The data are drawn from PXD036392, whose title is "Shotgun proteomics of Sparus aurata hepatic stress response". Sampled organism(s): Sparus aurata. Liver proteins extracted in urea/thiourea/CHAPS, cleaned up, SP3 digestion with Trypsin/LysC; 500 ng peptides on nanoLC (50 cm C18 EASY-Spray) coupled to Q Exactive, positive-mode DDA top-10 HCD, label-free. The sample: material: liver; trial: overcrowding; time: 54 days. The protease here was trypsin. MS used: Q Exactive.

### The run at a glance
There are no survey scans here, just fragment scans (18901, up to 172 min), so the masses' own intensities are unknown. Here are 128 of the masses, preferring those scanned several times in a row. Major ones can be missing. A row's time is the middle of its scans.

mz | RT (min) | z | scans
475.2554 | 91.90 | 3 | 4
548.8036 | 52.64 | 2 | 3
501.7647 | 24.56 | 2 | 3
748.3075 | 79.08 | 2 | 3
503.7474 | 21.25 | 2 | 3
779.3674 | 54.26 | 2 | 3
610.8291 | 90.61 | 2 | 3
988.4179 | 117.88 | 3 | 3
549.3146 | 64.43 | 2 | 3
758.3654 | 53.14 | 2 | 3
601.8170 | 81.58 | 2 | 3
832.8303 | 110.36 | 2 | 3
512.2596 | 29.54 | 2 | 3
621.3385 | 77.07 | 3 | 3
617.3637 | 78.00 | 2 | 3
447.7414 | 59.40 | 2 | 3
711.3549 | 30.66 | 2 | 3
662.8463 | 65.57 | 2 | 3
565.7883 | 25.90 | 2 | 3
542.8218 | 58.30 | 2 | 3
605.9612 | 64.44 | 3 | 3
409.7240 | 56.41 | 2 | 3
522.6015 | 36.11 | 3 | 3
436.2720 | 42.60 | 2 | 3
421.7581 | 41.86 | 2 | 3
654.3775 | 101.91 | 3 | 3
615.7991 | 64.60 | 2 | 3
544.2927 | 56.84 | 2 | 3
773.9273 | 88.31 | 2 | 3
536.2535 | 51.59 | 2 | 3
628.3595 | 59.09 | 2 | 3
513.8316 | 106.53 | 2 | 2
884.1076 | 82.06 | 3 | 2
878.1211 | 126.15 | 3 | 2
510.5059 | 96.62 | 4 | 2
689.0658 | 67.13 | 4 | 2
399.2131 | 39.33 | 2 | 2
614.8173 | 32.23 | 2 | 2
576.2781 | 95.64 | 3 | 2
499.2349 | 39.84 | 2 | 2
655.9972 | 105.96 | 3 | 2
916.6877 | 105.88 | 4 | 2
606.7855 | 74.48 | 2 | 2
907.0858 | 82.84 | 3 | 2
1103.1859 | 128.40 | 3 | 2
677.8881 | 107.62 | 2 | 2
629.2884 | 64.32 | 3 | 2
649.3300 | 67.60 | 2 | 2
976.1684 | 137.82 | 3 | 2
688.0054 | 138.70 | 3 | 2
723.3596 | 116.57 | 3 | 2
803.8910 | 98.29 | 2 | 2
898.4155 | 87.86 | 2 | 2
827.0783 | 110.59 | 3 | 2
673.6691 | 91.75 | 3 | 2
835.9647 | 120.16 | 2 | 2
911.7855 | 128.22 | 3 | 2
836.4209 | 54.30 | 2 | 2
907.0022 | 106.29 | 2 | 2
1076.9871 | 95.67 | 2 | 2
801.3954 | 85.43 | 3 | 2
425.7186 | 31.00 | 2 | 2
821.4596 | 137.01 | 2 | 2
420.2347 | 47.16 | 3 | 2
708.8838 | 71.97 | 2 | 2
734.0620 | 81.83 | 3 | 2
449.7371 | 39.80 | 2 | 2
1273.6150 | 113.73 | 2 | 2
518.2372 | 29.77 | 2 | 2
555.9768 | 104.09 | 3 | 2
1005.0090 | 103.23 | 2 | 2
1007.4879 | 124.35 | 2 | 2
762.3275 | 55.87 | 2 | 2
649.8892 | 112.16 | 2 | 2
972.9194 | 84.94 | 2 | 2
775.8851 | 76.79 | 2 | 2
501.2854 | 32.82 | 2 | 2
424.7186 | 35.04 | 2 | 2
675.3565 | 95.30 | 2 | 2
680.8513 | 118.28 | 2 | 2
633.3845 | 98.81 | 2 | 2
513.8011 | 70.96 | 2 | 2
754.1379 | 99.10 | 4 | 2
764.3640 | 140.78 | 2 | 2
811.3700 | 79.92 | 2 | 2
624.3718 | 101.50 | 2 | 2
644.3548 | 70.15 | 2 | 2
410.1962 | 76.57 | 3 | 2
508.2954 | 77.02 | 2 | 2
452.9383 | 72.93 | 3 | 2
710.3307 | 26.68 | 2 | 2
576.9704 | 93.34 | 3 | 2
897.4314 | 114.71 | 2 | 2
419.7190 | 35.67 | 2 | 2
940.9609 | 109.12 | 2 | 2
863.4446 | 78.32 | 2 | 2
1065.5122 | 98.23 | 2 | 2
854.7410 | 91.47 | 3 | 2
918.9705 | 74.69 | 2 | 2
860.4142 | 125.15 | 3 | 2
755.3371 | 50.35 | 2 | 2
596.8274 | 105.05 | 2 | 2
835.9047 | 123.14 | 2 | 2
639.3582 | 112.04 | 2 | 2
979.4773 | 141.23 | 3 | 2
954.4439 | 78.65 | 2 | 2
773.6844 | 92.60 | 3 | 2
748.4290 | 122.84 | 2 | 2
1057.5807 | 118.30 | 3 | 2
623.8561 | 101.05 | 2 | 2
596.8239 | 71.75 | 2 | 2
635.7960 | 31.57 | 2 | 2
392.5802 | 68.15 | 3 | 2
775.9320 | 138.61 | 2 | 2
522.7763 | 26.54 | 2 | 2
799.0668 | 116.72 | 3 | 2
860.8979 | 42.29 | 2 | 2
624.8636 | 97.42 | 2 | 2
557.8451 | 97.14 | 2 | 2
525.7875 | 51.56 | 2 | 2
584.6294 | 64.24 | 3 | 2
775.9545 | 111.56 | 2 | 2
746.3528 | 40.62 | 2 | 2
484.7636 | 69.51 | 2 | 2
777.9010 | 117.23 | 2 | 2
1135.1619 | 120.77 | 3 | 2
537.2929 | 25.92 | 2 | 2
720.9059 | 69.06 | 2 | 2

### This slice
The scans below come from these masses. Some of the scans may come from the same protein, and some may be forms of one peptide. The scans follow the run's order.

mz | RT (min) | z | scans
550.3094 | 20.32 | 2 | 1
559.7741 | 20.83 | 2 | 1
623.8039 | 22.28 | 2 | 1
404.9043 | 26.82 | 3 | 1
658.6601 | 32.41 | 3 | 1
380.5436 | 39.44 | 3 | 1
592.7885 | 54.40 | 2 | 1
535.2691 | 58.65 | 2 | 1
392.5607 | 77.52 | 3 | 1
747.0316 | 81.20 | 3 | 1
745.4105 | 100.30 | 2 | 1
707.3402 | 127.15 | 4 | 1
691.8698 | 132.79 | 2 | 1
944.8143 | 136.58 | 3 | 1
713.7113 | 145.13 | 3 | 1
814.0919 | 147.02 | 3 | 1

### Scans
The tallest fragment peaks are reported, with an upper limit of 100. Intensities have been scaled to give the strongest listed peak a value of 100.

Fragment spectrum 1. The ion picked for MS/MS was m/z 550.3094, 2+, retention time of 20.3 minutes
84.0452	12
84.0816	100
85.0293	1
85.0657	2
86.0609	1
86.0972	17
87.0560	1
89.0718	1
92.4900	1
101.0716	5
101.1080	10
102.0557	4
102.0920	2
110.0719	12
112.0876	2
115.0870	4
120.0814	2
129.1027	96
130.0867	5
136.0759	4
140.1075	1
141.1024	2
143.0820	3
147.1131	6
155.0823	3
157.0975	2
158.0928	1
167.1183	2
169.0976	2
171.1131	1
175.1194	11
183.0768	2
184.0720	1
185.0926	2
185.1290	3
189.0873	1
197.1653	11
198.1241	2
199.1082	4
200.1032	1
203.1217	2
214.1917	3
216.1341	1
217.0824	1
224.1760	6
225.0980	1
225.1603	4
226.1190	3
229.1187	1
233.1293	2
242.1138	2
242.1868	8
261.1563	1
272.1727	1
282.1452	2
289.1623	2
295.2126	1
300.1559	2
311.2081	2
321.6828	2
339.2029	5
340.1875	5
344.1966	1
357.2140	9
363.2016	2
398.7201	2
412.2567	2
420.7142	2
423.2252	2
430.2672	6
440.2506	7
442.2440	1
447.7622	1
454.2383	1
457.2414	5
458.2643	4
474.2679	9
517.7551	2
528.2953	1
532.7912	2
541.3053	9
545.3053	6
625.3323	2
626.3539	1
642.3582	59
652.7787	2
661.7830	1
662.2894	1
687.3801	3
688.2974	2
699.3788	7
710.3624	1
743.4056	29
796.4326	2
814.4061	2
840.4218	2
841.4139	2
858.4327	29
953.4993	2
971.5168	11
First choice: KLDTPAPTTR - very strong
From: NADPH--cytochrome P450 reductase (POR, A0A671WZZ0)
Annotated peaks:
mz,ion
84.0816,immonium K-NH3
86.0972,immonium L/I
101.1080,a1
112.0876,immonium R-NH3
141.1024,internal PA-CO
158.0928,y1-NH3
169.0976,internal PA
171.1131,internal TP-CO
175.1194,y1
189.0873,internal DT-CO
199.1082,internal TP
214.1917,a2
217.0824,internal DT
224.1760,b2-H2O
225.1603,b2-NH3
229.1187,internal LD
242.1868,b2
282.1452,internal PTT-H2O
300.1559,internal PTT
321.6828,y6++
339.2029,b3-H2O
340.1875,b3-NH3
357.2140,b3
363.2016,y7-H2O++
420.7142,y8-H2O++
430.2672,a4
440.2506,b4-H2O
457.2414,y4-NH3
458.2643,b4
474.2679,y4
541.3053,prec-H2O++
545.3053,y5
625.3323,y6-NH3
626.3539,b6
642.3582,y6
743.4056,y7
840.4218,y8-H2O
841.4139,y8-NH3
858.4327,y8
953.4993,y9-H2O
971.5168,y9

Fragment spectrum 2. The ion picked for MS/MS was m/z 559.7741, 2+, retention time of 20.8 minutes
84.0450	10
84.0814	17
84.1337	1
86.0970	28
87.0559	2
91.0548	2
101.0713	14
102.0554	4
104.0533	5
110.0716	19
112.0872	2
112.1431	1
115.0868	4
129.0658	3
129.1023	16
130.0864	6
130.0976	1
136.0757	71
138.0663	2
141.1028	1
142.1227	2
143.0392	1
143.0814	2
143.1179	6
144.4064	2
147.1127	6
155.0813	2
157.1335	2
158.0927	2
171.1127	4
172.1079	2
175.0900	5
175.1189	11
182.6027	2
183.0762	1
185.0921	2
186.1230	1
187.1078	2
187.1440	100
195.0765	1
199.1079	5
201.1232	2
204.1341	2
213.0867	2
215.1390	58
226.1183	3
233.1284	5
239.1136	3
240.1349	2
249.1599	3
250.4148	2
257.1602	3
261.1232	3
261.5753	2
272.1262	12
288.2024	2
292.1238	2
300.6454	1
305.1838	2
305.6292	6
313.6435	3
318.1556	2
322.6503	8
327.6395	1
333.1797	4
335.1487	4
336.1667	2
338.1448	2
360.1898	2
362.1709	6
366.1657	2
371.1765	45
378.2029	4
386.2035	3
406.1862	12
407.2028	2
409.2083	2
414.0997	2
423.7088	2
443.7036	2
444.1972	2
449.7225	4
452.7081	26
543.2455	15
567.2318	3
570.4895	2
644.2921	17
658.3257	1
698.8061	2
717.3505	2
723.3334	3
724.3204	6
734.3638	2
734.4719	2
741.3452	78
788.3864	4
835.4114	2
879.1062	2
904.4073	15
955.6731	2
First choice: TLYPTHAC(cam)R - very strong
From: Phenylalanine-4-hydroxylase (PAH, A0A671WT04)
Annotated peaks:
mz,ion
86.0970,immonium L/I
110.0716,immonium H
112.0872,immonium R-NH3
136.0757,immonium Y
158.0927,y1-NH3
171.1127,internal PT-CO
175.1189,y1
187.1440,a2
199.1079,internal PT
215.1390,b2
233.1284,internal YP-CO
239.1136,internal TH
261.1232,internal YP
272.1262,y4++
313.6435,y5-H2O++
318.1556,internal PTH-H2O
322.6503,y5++
335.1487,y2
336.1667,internal PTH
360.1898,b3-H2O
362.1709,y6-H2O++
371.1765,y6++
378.2029,b3
406.1862,y3
407.2028,internal PTHA
443.7036,y7-H2O++
444.1972,y7-NH3++
452.7081,y7++
543.2455,y4
567.2318,internal PTHAC(cam)
644.2921,y5
723.3334,y6-H2O
724.3204,y6-NH3
741.3452,y6
904.4073,y7

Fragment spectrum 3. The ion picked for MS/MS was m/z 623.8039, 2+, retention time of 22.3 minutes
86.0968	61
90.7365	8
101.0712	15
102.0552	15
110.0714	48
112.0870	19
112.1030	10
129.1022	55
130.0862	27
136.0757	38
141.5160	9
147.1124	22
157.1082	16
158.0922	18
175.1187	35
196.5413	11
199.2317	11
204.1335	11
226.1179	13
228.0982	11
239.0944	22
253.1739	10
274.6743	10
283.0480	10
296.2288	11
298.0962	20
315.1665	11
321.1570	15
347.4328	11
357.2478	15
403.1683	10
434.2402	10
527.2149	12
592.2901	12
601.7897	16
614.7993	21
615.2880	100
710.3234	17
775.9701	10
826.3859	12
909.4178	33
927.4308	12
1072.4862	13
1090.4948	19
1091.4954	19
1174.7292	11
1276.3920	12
First choice: RYTGTMQAYR - very strong
From: Dicarboxylate carrier UCP2 (UCP1, A0A671VW90)
Annotated peaks:
mz,ion
101.0712,immonium Q
112.0870,immonium R-NH3
136.0757,immonium Y
157.1082,y1-H2O
158.0922,y1-NH3
175.1187,y1
321.1570,y2-NH3
614.7993,prec-H2O++
615.2880,prec-NH3++
710.3234,b6
826.3859,y7
909.4178,b8
927.4308,y8
1072.4862,b9
1090.4948,y9
1091.4954,y9 13C

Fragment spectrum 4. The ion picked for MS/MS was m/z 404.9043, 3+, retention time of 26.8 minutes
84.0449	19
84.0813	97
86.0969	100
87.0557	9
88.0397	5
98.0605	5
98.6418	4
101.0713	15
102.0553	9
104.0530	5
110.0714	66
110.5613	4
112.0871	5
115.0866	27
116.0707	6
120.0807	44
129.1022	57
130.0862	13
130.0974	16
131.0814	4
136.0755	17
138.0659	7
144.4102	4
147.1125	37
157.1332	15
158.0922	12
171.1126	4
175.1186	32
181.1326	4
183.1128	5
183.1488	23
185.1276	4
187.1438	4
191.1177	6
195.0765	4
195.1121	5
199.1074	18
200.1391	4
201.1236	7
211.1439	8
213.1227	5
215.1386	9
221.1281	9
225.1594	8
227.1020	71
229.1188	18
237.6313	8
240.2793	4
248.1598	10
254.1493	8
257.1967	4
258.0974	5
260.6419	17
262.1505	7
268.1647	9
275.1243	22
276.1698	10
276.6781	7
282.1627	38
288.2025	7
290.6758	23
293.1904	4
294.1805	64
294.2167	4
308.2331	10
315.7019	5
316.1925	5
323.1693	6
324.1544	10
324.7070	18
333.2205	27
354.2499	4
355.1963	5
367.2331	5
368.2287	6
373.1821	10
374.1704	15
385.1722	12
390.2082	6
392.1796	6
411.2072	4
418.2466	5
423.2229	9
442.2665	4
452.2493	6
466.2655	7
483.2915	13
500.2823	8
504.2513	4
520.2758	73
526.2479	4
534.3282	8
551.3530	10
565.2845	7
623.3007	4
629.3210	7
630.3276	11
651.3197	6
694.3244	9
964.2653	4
First choice: KKPEPIPEFK - very strong
From: NADPH--cytochrome P450 reductase (POR, A0A671WZZ0)
Annotated peaks:
mz,ion
84.0449,immonium E-H2O
84.0813,immonium K-NH3
86.0969,immonium L/I
102.0553,immonium E
120.0807,immonium F
129.1022,b2++
130.0862,y1-NH3
147.1125,y1
257.1967,b2
260.6419,y4++
276.1698,y2-H2O
282.1627,b5-NH3++
290.6758,b5++
294.1805,y2
324.1544,internal PEP
354.2499,b3
355.1963,internal KPE
374.1704,internal PEF
423.2229,y3
452.2493,internal KPEP
466.2655,b4-NH3
483.2915,b4
520.2758,y4

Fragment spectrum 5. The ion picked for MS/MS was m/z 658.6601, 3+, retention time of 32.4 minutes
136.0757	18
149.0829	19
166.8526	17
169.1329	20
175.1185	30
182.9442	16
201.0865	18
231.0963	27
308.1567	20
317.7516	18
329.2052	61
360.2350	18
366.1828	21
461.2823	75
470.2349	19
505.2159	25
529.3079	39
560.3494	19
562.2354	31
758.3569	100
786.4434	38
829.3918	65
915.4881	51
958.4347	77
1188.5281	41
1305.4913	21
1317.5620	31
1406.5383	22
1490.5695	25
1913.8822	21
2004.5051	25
First choice: VNGN(-nh3)HGPVAETEEPVTGRK - very weak; VN(-nh3)GNHGPVAETEEPVTGRK - very weak
Localization is not certain.
From: Phenylalanine-4-hydroxylase (PAH, A0A671WT04), if the peptide is right
Annotated peaks, assuming the first:
mz,ion
201.0865,internal AE
231.0963,internal ET
329.2052,y6++
360.2350,y3
461.2823,y4
505.2159,b5
560.3494,y5
562.2354,b6
758.3569,b8
786.4434,y7
829.3918,b9
915.4881,y8
958.4347,b10
1188.5281,b12
1317.5620,b13

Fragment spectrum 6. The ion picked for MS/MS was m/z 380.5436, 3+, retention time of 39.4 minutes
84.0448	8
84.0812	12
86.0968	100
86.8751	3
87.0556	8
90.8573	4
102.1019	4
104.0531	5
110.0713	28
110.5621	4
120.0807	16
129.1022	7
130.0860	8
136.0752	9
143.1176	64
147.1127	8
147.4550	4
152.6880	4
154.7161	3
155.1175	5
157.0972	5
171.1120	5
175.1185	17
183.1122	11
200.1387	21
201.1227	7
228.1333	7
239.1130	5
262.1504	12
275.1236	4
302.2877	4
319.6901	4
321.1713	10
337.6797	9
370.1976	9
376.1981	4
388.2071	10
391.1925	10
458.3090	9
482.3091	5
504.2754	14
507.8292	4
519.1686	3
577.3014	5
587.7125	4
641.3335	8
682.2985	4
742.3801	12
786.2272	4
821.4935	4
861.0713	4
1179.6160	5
First choice: GINLTHIESR - very strong
From: Phenylalanine-4-hydroxylase (PAH, A0A671WT04)
Annotated peaks:
mz,ion
84.0448,immonium E-H2O
86.0968,immonium L/I
87.0556,immonium N
110.0713,immonium H
143.1176,a2
171.1120,b2
175.1185,y1
200.1387,internal IN-CO
228.1333,internal IN
239.1130,internal TH
262.1504,y2
321.1713,y5++
391.1925,y3
504.2754,y4
641.3335,y5
742.3801,y6

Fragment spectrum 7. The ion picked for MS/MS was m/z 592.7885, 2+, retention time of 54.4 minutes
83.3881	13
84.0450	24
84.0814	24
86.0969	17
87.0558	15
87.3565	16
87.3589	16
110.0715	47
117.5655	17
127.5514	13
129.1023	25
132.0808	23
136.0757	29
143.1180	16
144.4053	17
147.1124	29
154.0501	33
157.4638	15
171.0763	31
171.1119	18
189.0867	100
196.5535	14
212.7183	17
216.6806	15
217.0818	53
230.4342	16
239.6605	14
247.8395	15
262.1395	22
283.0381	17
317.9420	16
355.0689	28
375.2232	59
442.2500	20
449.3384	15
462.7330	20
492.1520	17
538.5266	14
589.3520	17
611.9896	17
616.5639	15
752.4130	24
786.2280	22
First choice: SESEYTILDK - very strong
From: Isoleucine--tRNA ligase, cytoplasmic (IARS1, A0A671U5C9)
Annotated peaks:
mz,ion
84.0450,immonium E-H2O
84.0814,immonium K-NH3
86.0969,immonium L/I
129.1023,y1-H2O
136.0757,immonium Y
147.1124,y1
189.0867,a2
217.0818,b2
262.1395,y2
375.2232,y3
589.3520,y5
752.4130,y6

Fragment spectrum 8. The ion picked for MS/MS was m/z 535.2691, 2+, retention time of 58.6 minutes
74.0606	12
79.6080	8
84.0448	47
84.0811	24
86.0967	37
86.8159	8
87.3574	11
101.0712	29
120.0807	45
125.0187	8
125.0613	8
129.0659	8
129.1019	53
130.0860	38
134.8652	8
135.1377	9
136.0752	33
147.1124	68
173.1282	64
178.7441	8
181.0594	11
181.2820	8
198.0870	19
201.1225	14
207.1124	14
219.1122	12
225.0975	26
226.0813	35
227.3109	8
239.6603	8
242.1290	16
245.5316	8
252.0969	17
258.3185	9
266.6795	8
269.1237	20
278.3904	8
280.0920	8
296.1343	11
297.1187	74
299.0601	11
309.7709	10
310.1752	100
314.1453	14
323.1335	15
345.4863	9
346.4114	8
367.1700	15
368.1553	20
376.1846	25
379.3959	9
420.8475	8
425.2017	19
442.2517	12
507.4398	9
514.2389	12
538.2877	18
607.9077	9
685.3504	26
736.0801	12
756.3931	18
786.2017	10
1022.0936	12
First choice: QNAAFLDYK - very strong
From: C-factor-like (LOC115575887, A0A671YXL5)
Annotated peaks:
mz,ion
84.0448,immonium Q-NH3
84.0811,immonium K-NH3
86.0967,immonium L/I
101.0712,a1
120.0807,immonium F
129.1019,y1-H2O
130.0860,y1-NH3
136.0752,immonium Y
147.1124,y1
219.1122,internal AF
225.0975,b2-H2O
226.0813,b2-NH3
296.1343,b3-H2O
297.1187,b3-NH3
310.1752,y2
314.1453,b3
367.1700,b4-H2O
368.1553,b4-NH3
376.1846,internal FLD
425.2017,y3
514.2389,b5-H2O
538.2877,y4
685.3504,y5
756.3931,y6

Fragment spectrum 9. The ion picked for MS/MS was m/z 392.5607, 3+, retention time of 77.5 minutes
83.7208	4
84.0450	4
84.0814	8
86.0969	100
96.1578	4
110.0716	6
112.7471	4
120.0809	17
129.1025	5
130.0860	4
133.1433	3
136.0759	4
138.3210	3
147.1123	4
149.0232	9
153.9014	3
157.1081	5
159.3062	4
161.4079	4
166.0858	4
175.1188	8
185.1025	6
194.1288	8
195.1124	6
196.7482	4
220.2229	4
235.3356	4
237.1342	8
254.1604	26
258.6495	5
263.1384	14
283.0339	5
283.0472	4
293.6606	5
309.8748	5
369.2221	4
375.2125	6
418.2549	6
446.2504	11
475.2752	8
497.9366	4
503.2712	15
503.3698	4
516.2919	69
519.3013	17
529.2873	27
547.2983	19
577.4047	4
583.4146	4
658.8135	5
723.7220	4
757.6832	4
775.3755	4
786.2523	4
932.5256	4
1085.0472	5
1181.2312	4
First choice: RFAATIPRPF - very strong
From: Phenylalanine-4-hydroxylase (PAH, A0A671WT04)
Annotated peaks:
mz,ion
86.0969,immonium L/I
120.0809,immonium F
166.0858,y1
254.1604,internal PR
258.6495,y4++
263.1384,y2
375.2125,b3
418.2549,a4
446.2504,b4
516.2919,y4
519.3013,a5
529.2873,b5-H2O
547.2983,b5

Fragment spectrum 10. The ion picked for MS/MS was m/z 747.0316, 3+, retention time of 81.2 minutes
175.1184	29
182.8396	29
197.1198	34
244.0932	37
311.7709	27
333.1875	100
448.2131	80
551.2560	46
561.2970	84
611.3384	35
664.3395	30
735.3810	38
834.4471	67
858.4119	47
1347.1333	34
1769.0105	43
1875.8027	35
First choice: LGEHNIAVNEGTEQWIDASR - strong
From: trypsin (LOC115578952, A0A671W1D8)
Annotated peaks:
mz,ion
175.1184,y1
244.0932,internal NE
333.1875,y3
448.2131,y4
551.2560,b5
561.2970,y5
664.3395,b6
735.3810,b7
834.4471,b8
858.4119,y7-NH3

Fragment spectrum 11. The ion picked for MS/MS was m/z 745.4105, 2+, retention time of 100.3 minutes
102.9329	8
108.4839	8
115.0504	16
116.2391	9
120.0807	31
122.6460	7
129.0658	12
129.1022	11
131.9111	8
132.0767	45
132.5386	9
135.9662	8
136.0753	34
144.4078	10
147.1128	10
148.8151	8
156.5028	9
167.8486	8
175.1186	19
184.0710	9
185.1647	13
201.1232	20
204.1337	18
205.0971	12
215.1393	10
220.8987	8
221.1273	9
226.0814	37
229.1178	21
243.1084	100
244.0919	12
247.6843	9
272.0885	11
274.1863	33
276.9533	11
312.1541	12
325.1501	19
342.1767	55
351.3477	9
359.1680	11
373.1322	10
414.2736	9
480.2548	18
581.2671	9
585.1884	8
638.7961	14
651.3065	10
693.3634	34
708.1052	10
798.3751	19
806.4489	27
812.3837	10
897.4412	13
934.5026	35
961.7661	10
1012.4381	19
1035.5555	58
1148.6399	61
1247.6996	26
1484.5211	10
First choice: NQVLTQLNVAFSR - very strong
From: NADPH--cytochrome P450 reductase (POR, A0A671WZZ0)
Annotated peaks:
mz,ion
120.0807,immonium F
175.1186,y1
215.1393,internal LT
226.0814,b2-NH3
243.1084,b2
325.1501,b3-NH3
342.1767,b3
480.2548,y4
693.3634,y6
806.4489,y7
934.5026,y8
1035.5555,y9
1148.6399,y10
1247.6996,y11

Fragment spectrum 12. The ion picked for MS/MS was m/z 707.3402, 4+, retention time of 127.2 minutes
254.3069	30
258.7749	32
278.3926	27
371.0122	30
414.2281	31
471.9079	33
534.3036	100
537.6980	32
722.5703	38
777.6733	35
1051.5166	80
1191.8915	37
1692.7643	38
First choice: FANQILSYGSELEADHPGFTDPVYR - weak
From: Phenylalanine-4-hydroxylase (PAH, A0A671WT04), if the peptide is right
Annotated peaks:
mz,ion
534.3036,y4
1051.5166,y9

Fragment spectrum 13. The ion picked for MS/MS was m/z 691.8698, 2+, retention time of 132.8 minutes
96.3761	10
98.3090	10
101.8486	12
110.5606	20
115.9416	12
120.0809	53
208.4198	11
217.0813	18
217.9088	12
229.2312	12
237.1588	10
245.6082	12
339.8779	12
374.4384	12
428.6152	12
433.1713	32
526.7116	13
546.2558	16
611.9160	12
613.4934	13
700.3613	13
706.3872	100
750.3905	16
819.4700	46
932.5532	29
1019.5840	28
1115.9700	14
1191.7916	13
First choice: DTFSILPAISYR - strong
From: a variant or close relative of C-factor-like (LOC115575887, A0A671YXL5)
Annotated peaks:
mz,ion
120.0809,immonium F
217.0813,b2
433.1713,b4-H2O
546.2558,b5-H2O
706.3872,y6
819.4700,y7
932.5532,y8
1019.5840,y9

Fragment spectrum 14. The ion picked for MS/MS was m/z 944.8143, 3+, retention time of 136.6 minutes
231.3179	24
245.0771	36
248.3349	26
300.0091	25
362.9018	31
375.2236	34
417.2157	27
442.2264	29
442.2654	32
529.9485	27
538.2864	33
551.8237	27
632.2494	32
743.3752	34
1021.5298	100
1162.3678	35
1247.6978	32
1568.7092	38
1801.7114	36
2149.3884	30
First choice: QC(cam)SQQVGAQVGTGGLNLLINNAAYLDK - weak
From: a variant or close relative of C-factor-like (LOC115575887, A0A671YXL5), if the peptide is right
Annotated peaks:
mz,ion
375.2236,y3
538.2864,y4
632.2494,b5
1021.5298,y9
1247.6978,y11
1568.7092,b16-NH3

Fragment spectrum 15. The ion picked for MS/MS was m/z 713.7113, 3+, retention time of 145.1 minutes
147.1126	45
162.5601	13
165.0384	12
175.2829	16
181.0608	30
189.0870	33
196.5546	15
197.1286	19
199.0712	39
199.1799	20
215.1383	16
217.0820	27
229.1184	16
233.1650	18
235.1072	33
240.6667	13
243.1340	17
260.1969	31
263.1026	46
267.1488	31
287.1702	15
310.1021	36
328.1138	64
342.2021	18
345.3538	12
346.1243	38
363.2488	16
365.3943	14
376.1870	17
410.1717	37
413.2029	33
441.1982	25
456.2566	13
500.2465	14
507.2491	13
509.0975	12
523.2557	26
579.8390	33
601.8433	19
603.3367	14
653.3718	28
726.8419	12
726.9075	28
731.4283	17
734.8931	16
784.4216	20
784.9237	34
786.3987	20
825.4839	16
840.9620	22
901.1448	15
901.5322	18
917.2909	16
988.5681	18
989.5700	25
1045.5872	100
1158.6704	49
First choice: ESEIIDFFLGSGLKDEVLK - very strong
From: Small ribosomal subunit protein uS5 (RPS2, A0A671Y3F5)
Annotated peaks:
mz,ion
147.1126,y1
189.0870,a2
199.0712,b2-H2O
215.1383,internal EI-CO
217.0820,b2
229.1184,internal ID
235.1072,internal DF-CO
243.1340,internal EI
260.1969,y2
263.1026,internal DF
328.1138,b3-H2O
342.2021,internal IID
346.1243,b3
376.1870,internal IDF
410.1717,internal DFF
441.1982,b4-H2O
523.2557,internal IDFF
579.8390,y11++
603.3367,y5
653.3718,y12++
726.9075,y13++
731.4283,y6
784.4216,y14++
784.9237,y14++ 13C
840.9620,y15++
901.5322,y8
988.5681,y9
1045.5872,y10
1158.6704,y11

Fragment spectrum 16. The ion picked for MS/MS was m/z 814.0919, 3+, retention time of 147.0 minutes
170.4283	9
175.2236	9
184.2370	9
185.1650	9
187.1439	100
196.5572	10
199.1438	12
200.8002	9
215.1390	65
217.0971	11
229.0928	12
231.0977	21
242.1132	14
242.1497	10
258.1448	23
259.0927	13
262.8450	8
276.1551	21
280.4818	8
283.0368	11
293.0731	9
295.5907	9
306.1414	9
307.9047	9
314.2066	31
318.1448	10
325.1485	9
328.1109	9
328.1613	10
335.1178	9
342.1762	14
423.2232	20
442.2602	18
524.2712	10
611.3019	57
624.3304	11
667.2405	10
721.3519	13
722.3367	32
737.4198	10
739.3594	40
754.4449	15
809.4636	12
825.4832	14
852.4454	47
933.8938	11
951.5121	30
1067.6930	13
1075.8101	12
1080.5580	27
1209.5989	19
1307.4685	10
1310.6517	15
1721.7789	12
First choice: TLVVNNLAFSATEEVLQSTFEK - very strong
From: Nucleolin (ncl, A0A671Z3U5)
Annotated peaks:
mz,ion
187.1439,a2
199.1438,internal VV
215.1390,b2
229.0928,internal NN
231.0977,internal TE
242.1497,internal LQ
258.1448,y2-H2O
259.0927,internal EE
276.1551,y2
314.2066,b3
328.1613,internal VNN
342.1762,internal NNL
423.2232,y3
524.2712,y4
611.3019,y5
624.3304,b6-NH3
721.3519,y6-H2O
722.3367,y6-NH3
737.4198,b7-NH3
739.3594,y6
754.4449,b7
825.4832,b8
852.4454,y7
951.5121,y8
1080.5580,y9
1209.5989,y10
1310.6517,y11

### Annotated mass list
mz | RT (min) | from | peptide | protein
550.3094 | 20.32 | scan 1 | KLDTPAPTTR | POR
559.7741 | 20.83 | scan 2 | TLYPTHAC(cam)R | PAH
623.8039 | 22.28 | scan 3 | RYTGTMQAYR | UCP1
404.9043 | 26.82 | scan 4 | KKPEPIPEFK | POR
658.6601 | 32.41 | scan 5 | VNGN(-nh3)HGPVAETEEPVTGRK (only a guess) | PAH, if the peptide is right
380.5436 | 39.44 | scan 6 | GINLTHIESR | PAH
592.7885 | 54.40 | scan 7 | SESEYTILDK | IARS1
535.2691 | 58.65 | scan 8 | QNAAFLDYK | C-factor-like (A0A671YXL5)
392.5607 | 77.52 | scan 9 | RFAATIPRPF | PAH
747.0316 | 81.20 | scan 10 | LGEHNIAVNEGTEQWIDASR | trypsin (A0A671W1D8)
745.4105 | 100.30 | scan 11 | NQVLTQLNVAFSR | POR
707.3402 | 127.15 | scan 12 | FANQILSYGSELEADHPGFTDPVYR (uncertain) | PAH, if the peptide is right
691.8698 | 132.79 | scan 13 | DTFSILPAISYR | a variant or close relative of C-factor-like (A0A671YXL5)
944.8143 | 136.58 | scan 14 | QC(cam)SQQVGAQVGTGGLNLLINNAAYLDK (uncertain) | a variant or close relative of C-factor-like (A0A671YXL5), if the peptide is right
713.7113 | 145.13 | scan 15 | ESEIIDFFLGSGLKDEVLK | RPS2
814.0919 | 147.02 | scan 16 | TLVVNNLAFSATEEVLQSTFEK | ncl

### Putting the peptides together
- Scans 1, 4 and 11: 3 peptides of NADPH--cytochrome P450 reductase (POR, A0A671WZZ0). These scans cover residues 48-67 and 587-599 of its 680 residues.
- Scans 2, 6 and 9: 3 peptides of Phenylalanine-4-hydroxylase (PAH, A0A671WT04). These scans cover residues 68-77, 205-213 and 410-419 of its 467 residues. Scans 5 and 12 may belong here too.
- Scans 8 and 13: 2 peptides of C-factor-like (LOC115575887, A0A671YXL5) or of its close relatives. Scan 14 may belong here too.